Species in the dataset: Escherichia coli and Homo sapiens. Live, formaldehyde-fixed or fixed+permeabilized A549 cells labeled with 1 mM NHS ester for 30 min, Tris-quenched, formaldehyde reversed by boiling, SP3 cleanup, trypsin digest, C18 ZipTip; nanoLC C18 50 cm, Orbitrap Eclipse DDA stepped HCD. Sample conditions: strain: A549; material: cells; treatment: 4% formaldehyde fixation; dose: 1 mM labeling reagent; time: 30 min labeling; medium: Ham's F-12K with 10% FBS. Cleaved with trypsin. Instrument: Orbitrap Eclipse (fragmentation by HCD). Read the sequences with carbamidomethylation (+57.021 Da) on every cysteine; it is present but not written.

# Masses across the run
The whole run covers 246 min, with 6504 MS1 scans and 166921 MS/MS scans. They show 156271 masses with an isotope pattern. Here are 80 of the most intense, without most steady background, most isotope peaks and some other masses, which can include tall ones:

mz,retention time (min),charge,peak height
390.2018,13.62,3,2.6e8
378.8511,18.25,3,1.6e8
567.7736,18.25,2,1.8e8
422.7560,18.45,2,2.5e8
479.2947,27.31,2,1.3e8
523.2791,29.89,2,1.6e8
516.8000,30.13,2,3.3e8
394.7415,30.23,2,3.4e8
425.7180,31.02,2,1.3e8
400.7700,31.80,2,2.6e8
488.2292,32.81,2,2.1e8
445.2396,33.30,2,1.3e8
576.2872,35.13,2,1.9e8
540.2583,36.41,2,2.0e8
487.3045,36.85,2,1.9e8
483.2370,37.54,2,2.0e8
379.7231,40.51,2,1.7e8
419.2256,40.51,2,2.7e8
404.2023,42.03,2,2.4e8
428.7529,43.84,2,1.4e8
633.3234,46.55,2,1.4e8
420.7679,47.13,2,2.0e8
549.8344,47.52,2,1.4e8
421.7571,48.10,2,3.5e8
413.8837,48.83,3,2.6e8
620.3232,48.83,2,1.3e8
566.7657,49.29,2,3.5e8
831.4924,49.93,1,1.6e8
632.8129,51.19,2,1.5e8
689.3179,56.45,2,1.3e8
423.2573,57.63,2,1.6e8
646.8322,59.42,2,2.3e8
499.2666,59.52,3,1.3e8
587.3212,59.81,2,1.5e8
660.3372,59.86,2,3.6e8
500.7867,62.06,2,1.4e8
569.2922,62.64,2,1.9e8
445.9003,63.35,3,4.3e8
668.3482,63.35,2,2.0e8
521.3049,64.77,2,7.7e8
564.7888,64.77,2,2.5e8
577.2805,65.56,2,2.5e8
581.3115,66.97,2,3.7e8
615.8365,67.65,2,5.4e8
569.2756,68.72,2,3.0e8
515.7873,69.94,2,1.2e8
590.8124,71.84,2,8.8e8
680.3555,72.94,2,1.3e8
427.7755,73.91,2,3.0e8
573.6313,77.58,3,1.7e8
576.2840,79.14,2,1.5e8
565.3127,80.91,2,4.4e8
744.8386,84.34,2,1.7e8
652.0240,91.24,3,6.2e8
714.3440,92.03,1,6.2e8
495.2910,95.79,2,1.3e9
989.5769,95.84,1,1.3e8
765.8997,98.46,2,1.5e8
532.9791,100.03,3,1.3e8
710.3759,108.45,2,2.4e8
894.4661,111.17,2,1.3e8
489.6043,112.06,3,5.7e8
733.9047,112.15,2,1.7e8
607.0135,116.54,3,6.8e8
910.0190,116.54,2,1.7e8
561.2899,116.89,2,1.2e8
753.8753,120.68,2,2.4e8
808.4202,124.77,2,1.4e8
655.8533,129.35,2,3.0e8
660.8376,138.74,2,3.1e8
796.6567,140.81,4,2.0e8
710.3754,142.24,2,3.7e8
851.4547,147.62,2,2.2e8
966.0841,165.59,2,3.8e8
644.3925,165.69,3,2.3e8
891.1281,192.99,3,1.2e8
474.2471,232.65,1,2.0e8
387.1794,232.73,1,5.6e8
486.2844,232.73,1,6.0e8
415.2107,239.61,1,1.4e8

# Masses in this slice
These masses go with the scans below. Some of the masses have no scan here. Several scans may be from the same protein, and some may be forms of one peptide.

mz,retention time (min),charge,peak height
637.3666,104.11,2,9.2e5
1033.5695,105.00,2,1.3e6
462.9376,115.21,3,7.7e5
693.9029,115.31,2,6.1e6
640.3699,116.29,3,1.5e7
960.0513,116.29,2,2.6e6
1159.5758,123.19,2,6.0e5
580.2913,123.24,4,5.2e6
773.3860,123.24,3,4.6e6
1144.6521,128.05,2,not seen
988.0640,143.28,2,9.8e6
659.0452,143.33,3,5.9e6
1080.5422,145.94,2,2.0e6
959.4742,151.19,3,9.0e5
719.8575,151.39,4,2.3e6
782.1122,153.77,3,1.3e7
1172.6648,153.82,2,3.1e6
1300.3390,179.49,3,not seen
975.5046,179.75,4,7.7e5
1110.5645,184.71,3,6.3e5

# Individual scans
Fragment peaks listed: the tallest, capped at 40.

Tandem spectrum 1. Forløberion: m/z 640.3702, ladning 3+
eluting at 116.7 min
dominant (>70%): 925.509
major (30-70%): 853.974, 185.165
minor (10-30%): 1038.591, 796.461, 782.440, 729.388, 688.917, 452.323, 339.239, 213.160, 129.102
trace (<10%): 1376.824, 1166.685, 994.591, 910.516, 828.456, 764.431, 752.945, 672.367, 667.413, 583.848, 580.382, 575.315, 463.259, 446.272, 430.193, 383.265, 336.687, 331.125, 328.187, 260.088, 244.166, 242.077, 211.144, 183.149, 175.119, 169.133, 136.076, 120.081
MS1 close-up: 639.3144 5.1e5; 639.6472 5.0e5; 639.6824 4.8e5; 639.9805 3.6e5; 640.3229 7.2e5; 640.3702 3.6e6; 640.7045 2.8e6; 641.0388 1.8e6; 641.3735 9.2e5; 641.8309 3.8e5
Potential peptides:
#1 VLDSGAPIKIPVGPETLGR: 0.99
Source protein: ATP synthase F(1) complex subunit beta, mitochondrial (ATP5F1B, P06576)
Fragment annotation: 925.509 is y9+; 185.165 is a2+; 853.974 is y17++; 729.388 is y7+; 339.239 is internal PIK; 1038.591 is y10+; 213.160 is b2+; 688.917 is y13++; 452.323 is internal PIKI; 796.461 is y16++; 463.259 is y9++; 672.367 is y6+; 1166.685 is y11+; 828.456 is y8+; 910.516 is y18++; 331.125 is internal DSGA; 994.591 is b10+; 211.144 is internal PI; 328.187 is b3+; 1376.824 is y13+; 446.272 is y4+; 183.149 is internal PI-CO; 336.687 is y6++; 752.945 is y15++; 583.848 is y11++; 242.077 is internal DSG-H2O; 175.119 is y1+; 575.315 is y5+; 260.088 is internal DSG

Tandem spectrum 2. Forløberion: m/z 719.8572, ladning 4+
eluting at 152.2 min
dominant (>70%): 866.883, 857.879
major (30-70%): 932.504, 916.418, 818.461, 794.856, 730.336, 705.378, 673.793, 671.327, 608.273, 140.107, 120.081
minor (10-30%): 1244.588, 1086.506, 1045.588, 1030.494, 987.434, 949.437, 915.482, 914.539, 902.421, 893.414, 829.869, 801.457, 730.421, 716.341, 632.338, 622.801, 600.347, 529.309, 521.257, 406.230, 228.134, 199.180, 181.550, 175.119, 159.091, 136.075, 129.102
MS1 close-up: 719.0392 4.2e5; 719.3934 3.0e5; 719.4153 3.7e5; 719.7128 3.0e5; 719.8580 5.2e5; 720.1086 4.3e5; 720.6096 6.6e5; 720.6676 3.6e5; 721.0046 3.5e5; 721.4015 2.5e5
Potential peptides:
#1 TREGNDLYHEMIESGVINLK[+56.0262]DATSK: 0.90
Source protein: ATP synthase F(1) complex subunit beta, mitochondrial (ATP5F1B, P06576)
Fragment annotation: 866.883 is b15++; 857.879 is b15-H2O++; 932.504 is y8+; 705.378 is y6+; 673.793 is b11++; 608.273 is b10++; 916.418 is b16++; 730.336 is b12++; 818.461 is y7+; 794.856 is b13++; 521.257 is y5+; 136.075 is imm. Y; 1045.588 is y9+; 949.437 is b8+; 1086.506 is b9+; 129.102 is y1-H2O+; 228.134 is internal IN; 406.230 is y4+; 915.482 is y8-NH3+

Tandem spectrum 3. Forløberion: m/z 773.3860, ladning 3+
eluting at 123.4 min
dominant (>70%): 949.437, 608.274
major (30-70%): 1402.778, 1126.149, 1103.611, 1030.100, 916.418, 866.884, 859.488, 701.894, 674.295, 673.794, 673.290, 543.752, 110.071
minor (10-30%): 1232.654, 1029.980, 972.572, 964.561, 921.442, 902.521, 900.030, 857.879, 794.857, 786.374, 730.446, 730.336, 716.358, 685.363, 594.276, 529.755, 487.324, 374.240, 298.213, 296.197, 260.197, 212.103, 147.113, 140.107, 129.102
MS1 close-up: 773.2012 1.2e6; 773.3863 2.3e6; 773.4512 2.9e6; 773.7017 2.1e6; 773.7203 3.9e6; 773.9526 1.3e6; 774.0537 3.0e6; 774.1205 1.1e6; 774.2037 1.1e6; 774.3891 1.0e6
Compared with scan 2, the neutral mass is about 558.26 Da lighter. The peaks in common include that scan's b8+, b10++, b11++, b12++, b13++, b15++ and b16++. Shifted by that mass: scan 2's y6+ to 147.113 (y1+ here), y7+ to 260.197 (y2+ here), y8+ to 374.240 (y3+ here), y9+ to 487.324 (y4+ here).
Potential peptides:
#1 TREGNDLYHEMIESGVINLK: 0.99
Source protein: ATP synthase F(1) complex subunit beta, mitochondrial (ATP5F1B, P06576)
Fragment annotation: 608.274 is b10++; 949.437 is b8+; 674.295 is b11++ isotope; 673.794 is b11++; 673.290 is b6+; 543.752 is b9++; 110.071 is imm. H; 859.488 is y8+; 1103.611 is y10+; 866.884 is b15++; 916.418 is b16++; 786.374 is b7+; 1232.654 is y11+; 972.572 is y9+; 857.879 is b15-H2O++; 730.336 is b12++; 374.240 is y3+; 730.446 is y7+; 794.857 is b13++; 921.442 is a8+; 129.102 is y1-H2O+; 147.113 is y1+; 685.363 is y12++; 260.197 is y2+; 1029.980 is b18++; 487.324 is y4+

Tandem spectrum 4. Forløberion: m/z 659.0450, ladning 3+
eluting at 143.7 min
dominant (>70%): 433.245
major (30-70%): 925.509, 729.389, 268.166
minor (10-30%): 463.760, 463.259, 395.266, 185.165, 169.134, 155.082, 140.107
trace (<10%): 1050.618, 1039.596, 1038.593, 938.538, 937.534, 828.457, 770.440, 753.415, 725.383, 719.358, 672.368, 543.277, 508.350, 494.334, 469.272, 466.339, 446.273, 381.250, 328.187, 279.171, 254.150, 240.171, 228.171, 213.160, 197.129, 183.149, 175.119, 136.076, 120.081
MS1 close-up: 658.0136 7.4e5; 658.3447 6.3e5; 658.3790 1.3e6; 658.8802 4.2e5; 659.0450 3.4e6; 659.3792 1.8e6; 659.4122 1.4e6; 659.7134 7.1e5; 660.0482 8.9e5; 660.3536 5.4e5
Against scan 1, the neutral mass is about 56.02 Da heavier. The peaks in common include scan 1's y1+, y4+, y6+, y7+, y8+, y9+, y9++ and y10+. Shifted by that mass, divided by the ion's charge: that scan's b10+ to 1050.618, y18++ to 938.538.
Potential peptides:
#1 VLDSGAPIK[+56.0262]IPVGPETLGR: 0.90
Source protein: ATP synthase F(1) complex subunit beta, mitochondrial (ATP5F1B, P06576)
Fragment annotation: 925.509 is y9+; 729.389 is y7+; 395.266 is internal PIK[+56.0262]; 185.165 is a2+; 169.134 is internal PV-CO; 155.082 is internal GP; 463.760 is y9++ isotope; 463.259 is y9++; 543.277 is b6+; 1039.596 is y10+ isotope; 1038.593 is y10+; 672.368 is y6+; 494.334 is internal K[+56.0262]IPV; 213.160 is b2+; 828.457 is y8+; 508.350 is internal PIK[+56.0262]I; 197.129 is internal PV; 938.538 is y18++; 937.534 is b9+; 446.273 is y4+; 753.415 is b8+; 175.119 is y1+; 1050.618 is b10+; 254.150 is internal PVG; 328.187 is b3+; 469.272 is b9++

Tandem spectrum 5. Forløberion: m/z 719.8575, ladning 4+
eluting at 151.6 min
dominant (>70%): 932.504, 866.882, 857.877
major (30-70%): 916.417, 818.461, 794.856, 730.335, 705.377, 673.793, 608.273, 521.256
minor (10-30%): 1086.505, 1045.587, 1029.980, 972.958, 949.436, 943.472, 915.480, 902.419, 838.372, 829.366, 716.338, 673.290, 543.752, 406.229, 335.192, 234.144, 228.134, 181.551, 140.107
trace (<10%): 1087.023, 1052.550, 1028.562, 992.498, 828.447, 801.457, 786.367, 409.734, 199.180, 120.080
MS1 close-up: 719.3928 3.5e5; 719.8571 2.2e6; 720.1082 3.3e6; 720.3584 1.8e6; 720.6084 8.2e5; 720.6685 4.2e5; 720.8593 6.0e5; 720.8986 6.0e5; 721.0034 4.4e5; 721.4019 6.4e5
Same precursor as scan 2. Shared peaks include scan 2's b15++, b16++, y4+, y5+, y6+, y7+, y8+ and y9+.
Potential peptides:
#1 TREGNDLYHEMIESGVINLK[+56.0262]DATSK: 0.90
Source protein: ATP synthase F(1) complex subunit beta, mitochondrial (ATP5F1B, P06576)
Fragment annotation: 866.882 is b15++; 932.504 is y8+; 857.877 is b15-H2O++; 916.417 is b16++; 705.377 is y6+; 673.793 is b11++; 608.273 is b10++; 730.335 is b12++; 794.856 is b13++; 521.256 is y5+; 818.461 is y7+; 1045.587 is y9+; 406.229 is y4+; 949.436 is b8+; 228.134 is internal IN; 1086.505 is b9+; 1029.980 is b18++; 829.366 is b14-H2O++; 915.480 is y8-NH3+; 838.372 is b14++; 972.958 is b17++; 335.192 is y3+; 673.290 is b6+; 234.144 is y2+; 543.752 is b9++; 1028.562 is y9-NH3+; 409.734 is y7++; 786.367 is b7+

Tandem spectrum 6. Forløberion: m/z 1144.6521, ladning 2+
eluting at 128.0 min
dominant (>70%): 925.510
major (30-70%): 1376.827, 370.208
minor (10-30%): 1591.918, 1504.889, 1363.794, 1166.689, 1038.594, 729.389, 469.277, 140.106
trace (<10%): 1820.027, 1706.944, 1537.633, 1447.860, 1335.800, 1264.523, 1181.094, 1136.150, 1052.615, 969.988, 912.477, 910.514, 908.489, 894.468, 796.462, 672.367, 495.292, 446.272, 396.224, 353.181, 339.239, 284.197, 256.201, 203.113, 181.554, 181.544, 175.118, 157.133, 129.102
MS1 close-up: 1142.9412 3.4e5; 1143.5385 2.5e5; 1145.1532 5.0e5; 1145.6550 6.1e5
Against scan 4, this peptide measures about 313.18 Da heavier. Recurring here: that scan's y1+, y4+, y6+, y7+, y9+ and y10+. Shifted by that mass: scan 4's b10+ to 1363.794 (b13+ here).
Potential peptides:
#1 GQK[+56.0262]VLDSGAPIKIPVGPETLGR: 0.90
Source protein: ATP synthase F(1) complex subunit beta, mitochondrial (ATP5F1B, P06576)
Fragment annotation: 925.510 is y9+; 1376.827 is y13+; 370.208 is b3+; 1363.794 is b13+; 1038.594 is y10+; 1591.918 is y16+; 1166.689 is y11+; 1504.889 is y15+; 469.277 is b4+; 729.389 is y7+; 1706.944 is y17+; 1820.027 is y18+; 796.462 is y16++; 912.477 is b9+; 339.239 is internal PIK; 256.201 is internal K[+56.0262]V-CO; 284.197 is internal K[+56.0262]V; 175.118 is y1+; 446.272 is y4+; 672.367 is y6+; 1447.860 is y14+; 894.468 is b9-H2O+; 908.489 is y9-NH3+; 910.514 is y18++; 353.181 is b3-NH3+; 1335.800 is a13+

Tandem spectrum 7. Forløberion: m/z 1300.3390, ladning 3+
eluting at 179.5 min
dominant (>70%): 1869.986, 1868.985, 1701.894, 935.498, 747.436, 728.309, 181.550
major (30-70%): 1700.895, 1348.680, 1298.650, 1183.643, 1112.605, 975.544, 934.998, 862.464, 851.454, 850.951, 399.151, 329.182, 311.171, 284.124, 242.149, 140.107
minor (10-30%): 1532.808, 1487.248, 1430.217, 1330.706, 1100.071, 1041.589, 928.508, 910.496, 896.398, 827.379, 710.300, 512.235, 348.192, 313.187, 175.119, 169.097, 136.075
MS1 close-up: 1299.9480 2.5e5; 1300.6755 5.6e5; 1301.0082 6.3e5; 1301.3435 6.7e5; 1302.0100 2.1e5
Potential peptides:
#1 K[+56.0262]GSITSVQAIYVPADDLTDPAPATTFAHLDATTVLSR: 0.35
Source protein: ATP synthase F(1) complex subunit beta, mitochondrial (ATP5F1B, P06576), if the peptide is right
Fragment annotation: 1869.986 is y18+ isotope; 747.436 is y7+; 935.498 is y18++ isotope; 1868.985 is y18+; 1701.894 is y16+ isotope; 1700.895 is y16+; 934.998 is y18++; 1298.650 is y25++; 329.182 is b3+; 399.151 is internal PADD; 851.454 is y16++ isotope; 242.149 is b2+; 1112.605 is y10+; 1183.643 is y11+; 862.464 is y8+; 850.951 is y16++; 284.124 is internal PAD; 975.544 is y9+; 311.171 is b3-H2O+; 910.496 is b9-H2O+; 1330.706 is y12+; 313.187 is internal QAI; 1041.589 is b10+; 512.235 is internal PADDL; 928.508 is b9+; 1532.808 is y14+; 1100.071 is b21++; 136.075 is imm. Y; 348.192 is internal AIY; 169.097 is internal PA; 175.119 is y1+

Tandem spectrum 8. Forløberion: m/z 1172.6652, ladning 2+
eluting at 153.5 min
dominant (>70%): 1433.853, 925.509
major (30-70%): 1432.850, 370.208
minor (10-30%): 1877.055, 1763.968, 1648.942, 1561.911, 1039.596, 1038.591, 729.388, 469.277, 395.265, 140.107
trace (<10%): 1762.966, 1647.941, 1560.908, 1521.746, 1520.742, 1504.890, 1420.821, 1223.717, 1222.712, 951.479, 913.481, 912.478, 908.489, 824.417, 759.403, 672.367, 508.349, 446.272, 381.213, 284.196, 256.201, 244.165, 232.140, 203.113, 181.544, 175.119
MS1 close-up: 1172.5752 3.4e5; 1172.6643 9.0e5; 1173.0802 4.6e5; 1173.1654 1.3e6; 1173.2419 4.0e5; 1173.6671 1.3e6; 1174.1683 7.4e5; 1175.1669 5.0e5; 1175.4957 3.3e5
Against scan 6, the neutral mass is about 56.03 Da heavier. Shared peaks include that scan's b4+, b9+, y1+, y4+, y6+, y7+, y9+ and y10+. Shifted by that mass: that scan's y11+ to 1222.712, y13+ to 1432.850, y15+ to 1560.908, y16+ to 1647.941, y17+ to 1762.966.
Potential peptides:
#1 GQK[+56.0262]VLDSGAPIK[+56.0262]IPVGPETLGR: 0.90
Source protein: ATP synthase F(1) complex subunit beta, mitochondrial (ATP5F1B, P06576)
Fragment annotation: 925.509 is y9+; 370.208 is b3+; 1432.850 is y13+; 729.388 is y7+; 1039.596 is y10+ isotope; 395.265 is internal PIK[+56.0262]; 1038.591 is y10+; 469.277 is b4+; 1223.717 is y11+ isotope; 1222.712 is y11+; 1560.908 is y15+; 908.489 is y9-NH3+; 1647.941 is y16+; 256.201 is internal K[+56.0262]V-CO; 913.481 is b9+ isotope; 284.196 is internal K[+56.0262]V; 446.272 is y4+; 912.478 is b9+; 508.349 is internal PIK[+56.0262]I; 824.417 is b8-NH3+; 672.367 is y6+; 232.140 is y2+; 1762.966 is y17+; 175.119 is y1+

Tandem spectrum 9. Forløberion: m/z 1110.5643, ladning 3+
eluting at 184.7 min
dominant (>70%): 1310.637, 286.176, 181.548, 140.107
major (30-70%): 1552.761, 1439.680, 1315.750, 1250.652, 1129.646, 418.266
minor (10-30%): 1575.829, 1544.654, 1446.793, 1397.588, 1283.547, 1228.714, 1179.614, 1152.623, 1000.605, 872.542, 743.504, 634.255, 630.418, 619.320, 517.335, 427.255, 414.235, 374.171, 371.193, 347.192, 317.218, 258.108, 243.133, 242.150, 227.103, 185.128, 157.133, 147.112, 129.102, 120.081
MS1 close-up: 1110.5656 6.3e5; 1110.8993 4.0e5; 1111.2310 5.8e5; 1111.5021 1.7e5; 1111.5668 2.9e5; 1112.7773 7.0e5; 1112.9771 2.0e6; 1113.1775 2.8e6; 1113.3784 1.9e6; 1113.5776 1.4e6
Potential peptides:
#1 TK[+56.0262]QFAPIHAEAPEFMEMSVEQEILVTGIK: 0.90
Source protein: ATP synthase F(1) complex subunit beta, mitochondrial (ATP5F1B, P06576)
Fragment annotation: 286.176 is b2+; 1129.646 is y10+; 418.266 is y4+; 1250.652 is b11+; 1315.750 is y12+; 630.418 is y6+; 414.235 is b3+; 619.320 is internal PIHAEA; 517.335 is y5+; 120.081 is imm. F; 374.171 is internal PEF; 1179.614 is b10+; 227.103 is internal PE; 1228.714 is y11+; 129.102 is y1-H2O+; 1000.605 is y9+; 1446.793 is y13+; 147.112 is y1+; 872.542 is y8+; 317.218 is y3+; 743.504 is y7+; 1575.829 is y14+; 258.108 is internal EQ; 243.133 is internal EI; 634.255 is internal PEFME; 371.193 is internal QEI

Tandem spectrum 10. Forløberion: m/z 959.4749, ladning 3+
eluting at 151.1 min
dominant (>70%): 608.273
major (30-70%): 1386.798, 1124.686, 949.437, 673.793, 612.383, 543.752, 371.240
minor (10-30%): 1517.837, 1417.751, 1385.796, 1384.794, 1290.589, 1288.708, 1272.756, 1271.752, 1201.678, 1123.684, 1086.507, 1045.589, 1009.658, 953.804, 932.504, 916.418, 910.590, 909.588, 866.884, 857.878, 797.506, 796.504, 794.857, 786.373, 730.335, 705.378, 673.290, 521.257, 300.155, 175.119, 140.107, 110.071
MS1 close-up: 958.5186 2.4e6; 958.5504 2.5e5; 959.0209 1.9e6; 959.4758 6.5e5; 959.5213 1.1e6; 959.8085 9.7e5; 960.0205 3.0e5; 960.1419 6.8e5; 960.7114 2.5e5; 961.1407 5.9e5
The same neutral mass as scan 5, at another charge. Shared peaks include scan 5's b12++, b13++, b15++, b16++, y5+, y6+, y8+ and y9+.
Potential peptides:
#1 TREGNDLYHEMIESGVINLK[+56.0262]DATSK: 0.90
Source protein: ATP synthase F(1) complex subunit beta, mitochondrial (ATP5F1B, P06576)
Fragment annotation: 608.273 is b10++; 673.793 is b11++; 949.437 is b8+; 543.752 is b9++; 1045.589 is y9+; 794.857 is b13++; 1288.708 is y12+; 932.504 is y8+; 1417.751 is y13+; 673.290 is b6+; 730.335 is b12++; 110.071 is imm. H; 866.884 is b15++; 1201.678 is y11+; 916.418 is b16++; 705.378 is y6+; 857.878 is b15-H2O++; 953.804 is prec-NH3+++; 521.257 is y5+; 786.373 is b7+; 300.155 is internal K[+56.0262]D

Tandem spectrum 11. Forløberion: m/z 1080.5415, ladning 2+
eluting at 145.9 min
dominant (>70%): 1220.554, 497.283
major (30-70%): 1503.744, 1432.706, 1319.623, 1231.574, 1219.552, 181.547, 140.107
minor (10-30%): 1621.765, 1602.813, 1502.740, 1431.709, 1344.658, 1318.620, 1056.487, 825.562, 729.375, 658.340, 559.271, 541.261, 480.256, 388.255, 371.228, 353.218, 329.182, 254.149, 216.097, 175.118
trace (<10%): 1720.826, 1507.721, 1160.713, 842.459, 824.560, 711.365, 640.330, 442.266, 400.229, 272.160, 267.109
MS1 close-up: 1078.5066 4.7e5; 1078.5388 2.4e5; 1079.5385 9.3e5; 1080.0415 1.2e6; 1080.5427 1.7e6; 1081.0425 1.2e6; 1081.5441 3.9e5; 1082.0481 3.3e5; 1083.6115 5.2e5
Potential peptides:
#1 DATSK[+56.0262]VALVYGQMNEPPGAR: 0.30
Source protein: ATP synthase F(1) complex subunit beta, mitochondrial (ATP5F1B, P06576), if the peptide is right
Fragment annotation: 497.283 is y5+; 1220.554 is y11+ isotope; 1219.552 is y11+; 1056.487 is y10+; 1318.620 is y12+; 1502.740 is y14+; 175.118 is y1+; 541.261 is b5-H2O+; 729.375 is b7+; 480.256 is y5-NH3+; 658.340 is b6+; 559.271 is b5+; 1431.709 is y13+; 371.228 is internal SK[+56.0262]V; 353.218 is internal SK[+56.0262]V-H2O; 442.266 is internal SK[+56.0262]VA; 640.330 is b6-H2O+; 842.459 is b8+; 711.365 is b7-H2O+; 400.229 is y4+

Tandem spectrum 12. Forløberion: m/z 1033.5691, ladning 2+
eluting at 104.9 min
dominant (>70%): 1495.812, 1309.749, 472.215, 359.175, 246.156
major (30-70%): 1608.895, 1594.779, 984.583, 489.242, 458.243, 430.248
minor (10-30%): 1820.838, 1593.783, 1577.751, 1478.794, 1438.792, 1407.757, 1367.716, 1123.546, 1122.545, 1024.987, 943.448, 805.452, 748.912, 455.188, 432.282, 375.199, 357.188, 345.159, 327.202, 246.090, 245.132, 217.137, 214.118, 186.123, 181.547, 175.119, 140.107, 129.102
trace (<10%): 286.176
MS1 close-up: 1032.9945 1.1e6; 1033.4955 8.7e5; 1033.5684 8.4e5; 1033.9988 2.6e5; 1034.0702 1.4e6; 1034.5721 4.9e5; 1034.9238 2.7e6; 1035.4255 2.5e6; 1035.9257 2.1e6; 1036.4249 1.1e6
Potential peptides:
#1 IMNVIGEPIDERGPIK[+56.0262]TK: 0.75
Source protein: ATP synthase F(1) complex subunit beta, mitochondrial (ATP5F1B, P06576), if the peptide is right
Fragment annotation: 1309.749 is y11+; 359.175 is b3+; 1495.812 is y13+; 984.583 is y8+; 458.243 is b4+; 1608.895 is y14+; 430.248 is a4+; 186.123 is internal NV-CO; 245.132 is b2+; 217.137 is a2+; 345.159 is internal MNV; 214.118 is internal NV; 246.090 is internal MN; 1438.792 is y12+; 432.282 is y3+; 129.102 is y1-H2O+; 1478.794 is y13-NH3+; 327.202 is internal NVI; 286.176 is internal K[+56.0262]T

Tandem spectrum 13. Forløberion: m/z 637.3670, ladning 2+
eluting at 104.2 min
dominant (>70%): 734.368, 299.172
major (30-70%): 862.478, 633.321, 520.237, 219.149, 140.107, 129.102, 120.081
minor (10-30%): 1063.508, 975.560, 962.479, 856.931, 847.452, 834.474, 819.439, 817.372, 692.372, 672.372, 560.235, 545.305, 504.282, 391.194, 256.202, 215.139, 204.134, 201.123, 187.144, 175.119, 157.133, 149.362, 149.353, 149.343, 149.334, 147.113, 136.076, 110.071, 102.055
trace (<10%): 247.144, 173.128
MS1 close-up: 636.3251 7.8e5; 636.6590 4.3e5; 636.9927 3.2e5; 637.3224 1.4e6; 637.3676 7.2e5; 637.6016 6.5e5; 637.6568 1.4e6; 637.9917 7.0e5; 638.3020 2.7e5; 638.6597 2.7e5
Potential peptides:
#1 GGK[+56.0262]IGLFGGAGVGK: 0.40
Source protein: ATP synthase F(1) complex subunit beta, mitochondrial (ATP5F1B, P06576), if the peptide is right
Fragment annotation: 299.172 is b3+; 120.081 is imm. F; 862.478 is y10+; 129.102 is y1-H2O+; 975.560 is y11+; 692.372 is y8+; 545.305 is y7+; 204.134 is y2+; 147.113 is y1+

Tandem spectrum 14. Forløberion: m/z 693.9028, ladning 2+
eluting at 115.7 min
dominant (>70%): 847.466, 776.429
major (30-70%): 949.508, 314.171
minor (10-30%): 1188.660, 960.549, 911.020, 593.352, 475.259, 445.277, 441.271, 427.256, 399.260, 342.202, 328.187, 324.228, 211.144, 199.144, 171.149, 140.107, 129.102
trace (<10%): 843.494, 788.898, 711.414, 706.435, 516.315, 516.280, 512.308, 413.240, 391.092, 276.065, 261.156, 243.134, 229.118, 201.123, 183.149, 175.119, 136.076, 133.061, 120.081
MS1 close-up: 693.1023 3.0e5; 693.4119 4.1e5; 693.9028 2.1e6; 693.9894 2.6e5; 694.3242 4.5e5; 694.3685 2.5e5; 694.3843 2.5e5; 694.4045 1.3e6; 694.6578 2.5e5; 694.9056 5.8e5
Potential peptides:
#1 VVDLLAPYAK[+56.0262]GGK: 0.90
Source protein: ATP synthase F(1) complex subunit beta, mitochondrial (ATP5F1B, P06576)
Fragment annotation: 776.429 is y7+; 847.466 is y8+; 314.171 is b3+; 171.149 is a2+; 960.549 is y9+; 1188.660 is y11+; 199.144 is b2+; 427.256 is b4+; 445.277 is y4+; 342.202 is internal DLL; 441.271 is internal VDLL; 328.187 is internal VDL; 399.260 is a4+; 129.102 is y1-H2O+; 413.240 is internal DLLA; 201.123 is internal DL-CO; 516.315 is y5+; 136.076 is imm. Y; 229.118 is internal DL; 516.280 is internal PYAK[+56.0262]; 261.156 is y3+

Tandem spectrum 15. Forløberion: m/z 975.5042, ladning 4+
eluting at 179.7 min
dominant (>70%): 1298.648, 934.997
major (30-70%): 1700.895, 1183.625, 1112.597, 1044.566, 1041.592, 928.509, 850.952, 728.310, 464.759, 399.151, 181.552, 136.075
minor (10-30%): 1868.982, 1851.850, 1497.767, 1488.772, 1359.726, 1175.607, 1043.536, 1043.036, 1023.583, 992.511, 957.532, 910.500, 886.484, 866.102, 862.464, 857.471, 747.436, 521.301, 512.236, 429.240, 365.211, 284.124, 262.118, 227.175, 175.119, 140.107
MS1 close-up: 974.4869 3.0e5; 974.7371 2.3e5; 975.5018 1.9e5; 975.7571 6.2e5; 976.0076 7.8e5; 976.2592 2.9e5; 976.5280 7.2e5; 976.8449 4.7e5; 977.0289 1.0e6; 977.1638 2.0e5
Potential peptides:
#1 K[+56.0262]GSITSVQAIYVPADDLTDPAPATTFAHLDATTVLSR: 0.25
#2 [+56.0262]-KGSITSVQAIYVPADDLTDPAPATTFAHLDATTVLSR: 0.10
Source protein: ATP synthase F(1) complex subunit beta, mitochondrial (ATP5F1B, P06576), if the peptide is right
Fragment annotation, taking the likeliest candidate: 934.997 is y18++; 1298.648 is y25++; 464.759 is b9++; 850.952 is y16++; 136.075 is imm. Y; 399.151 is internal PADD; 1041.592 is b10+; 928.509 is b9+; 1112.597 is y10+; 1700.895 is y16+; 866.102 is y25+++; 1868.982 is y18+; 1175.607 is b34+++; 521.301 is b10++; 284.124 is internal PAD; 1043.536 is y20++ isotope; 175.119 is y1+; 862.464 is y8+; 512.236 is internal PADDL; 747.436 is y7+; 429.240 is b8++; 1043.036 is y20++; 992.511 is y19++; 365.211 is b7++; 957.532 is y9-H2O+; 910.500 is b9-H2O+; 857.471 is b8+; 1023.583 is b10-H2O+

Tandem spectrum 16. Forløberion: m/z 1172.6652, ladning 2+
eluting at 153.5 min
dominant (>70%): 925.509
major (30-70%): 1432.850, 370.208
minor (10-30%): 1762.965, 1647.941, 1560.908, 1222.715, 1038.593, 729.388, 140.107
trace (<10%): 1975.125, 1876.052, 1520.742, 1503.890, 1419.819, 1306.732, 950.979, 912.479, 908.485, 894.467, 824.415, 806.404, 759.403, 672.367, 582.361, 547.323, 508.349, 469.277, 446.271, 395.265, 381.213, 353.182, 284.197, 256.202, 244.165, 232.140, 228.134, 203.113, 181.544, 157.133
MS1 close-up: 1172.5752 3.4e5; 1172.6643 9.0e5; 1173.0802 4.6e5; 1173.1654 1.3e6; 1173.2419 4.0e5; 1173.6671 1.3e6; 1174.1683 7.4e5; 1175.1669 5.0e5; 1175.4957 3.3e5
Same precursor as scan 8 and at about the same time. Recurring here: scan 8's y7+, y9+, y10+, y11+, y13+, y15+, y16+ and y17+.
Potential peptides:
#1 GQK[+56.0262]VLDSGAPIK[+56.0262]IPVGPETLGR: 0.90
Source protein: ATP synthase F(1) complex subunit beta, mitochondrial (ATP5F1B, P06576)
Fragment annotation: 925.509 is y9+; 1432.850 is y13+; 370.208 is b3+; 729.388 is y7+; 1560.908 is y15+; 1038.593 is y10+; 1647.941 is y16+; 1762.965 is y17+; 1222.715 is y11+; 395.265 is internal PIK[+56.0262]; 1876.052 is y18+; 469.277 is b4+; 1503.890 is y14+; 912.479 is b9+; 824.415 is b8-NH3+; 508.349 is internal PIK[+56.0262]I; 672.367 is y6+; 256.202 is internal K[+56.0262]V-CO; 908.485 is y9-NH3+; 284.197 is internal K[+56.0262]V; 446.271 is y4+; 894.467 is b9-H2O+; 353.182 is b3-NH3+; 1419.819 is b13+; 232.140 is y2+; 1975.125 is y19+; 582.361 is b5+; 1306.732 is b12+

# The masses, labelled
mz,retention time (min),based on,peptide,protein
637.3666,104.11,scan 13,GGK[+56.0262]IGLFGGAGVGK (only a guess),"ATP5F1B, if the peptide is right"
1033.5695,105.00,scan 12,IMNVIGEPIDERGPIK[+56.0262]TK (uncertain),"ATP5F1B, if the peptide is right"
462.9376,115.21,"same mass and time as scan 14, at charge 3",VVDLLAPYAK[+56.0262]GGK,ATP5F1B
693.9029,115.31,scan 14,VVDLLAPYAK[+56.0262]GGK,ATP5F1B
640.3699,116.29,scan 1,VLDSGAPIKIPVGPETLGR,ATP5F1B
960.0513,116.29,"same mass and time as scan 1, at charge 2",VLDSGAPIKIPVGPETLGR,ATP5F1B
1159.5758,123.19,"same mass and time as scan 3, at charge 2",TREGNDLYHEMIESGVINLK,ATP5F1B
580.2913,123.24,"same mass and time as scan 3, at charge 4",TREGNDLYHEMIESGVINLK,ATP5F1B
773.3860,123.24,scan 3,TREGNDLYHEMIESGVINLK,ATP5F1B
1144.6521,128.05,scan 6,GQK[+56.0262]VLDSGAPIKIPVGPETLGR,ATP5F1B
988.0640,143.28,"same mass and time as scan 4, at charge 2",VLDSGAPIK[+56.0262]IPVGPETLGR,ATP5F1B
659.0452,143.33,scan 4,VLDSGAPIK[+56.0262]IPVGPETLGR,ATP5F1B
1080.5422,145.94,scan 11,DATSK[+56.0262]VALVYGQMNEPPGAR (only a guess),"ATP5F1B, if the peptide is right"
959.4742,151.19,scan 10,TREGNDLYHEMIESGVINLK[+56.0262]DATSK,ATP5F1B
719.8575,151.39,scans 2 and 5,TREGNDLYHEMIESGVINLK[+56.0262]DATSK,ATP5F1B
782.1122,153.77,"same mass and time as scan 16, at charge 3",GQK[+56.0262]VLDSGAPIK[+56.0262]IPVGPETLGR,ATP5F1B
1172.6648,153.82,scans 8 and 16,GQK[+56.0262]VLDSGAPIK[+56.0262]IPVGPETLGR,ATP5F1B
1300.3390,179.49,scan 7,K[+56.0262]GSITSVQAIYVPADDLTDPAPATTFAHLDATTVLSR (only a guess),"ATP5F1B, if the peptide is right"
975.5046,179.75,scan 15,K[+56.0262]GSITSVQAIYVPADDLTDPAPATTFAHLDATTVLSR (only a guess),"ATP5F1B, if the peptide is right"
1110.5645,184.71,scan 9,TK[+56.0262]QFAPIHAEAPEFMEMSVEQEILVTGIK,ATP5F1B

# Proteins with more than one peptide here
- Scans 1, 2, 3, 4, 5, 6, 8, 9, 10, 14 and 16: 6 peptides of ATP synthase F(1) complex subunit beta, mitochondrial (ATP5F1B, P06576). These scans cover residues 122-143, 160-201 and 240-264 of its 529 residues. Scans 7, 11, 12, 13 and 15 may belong here too.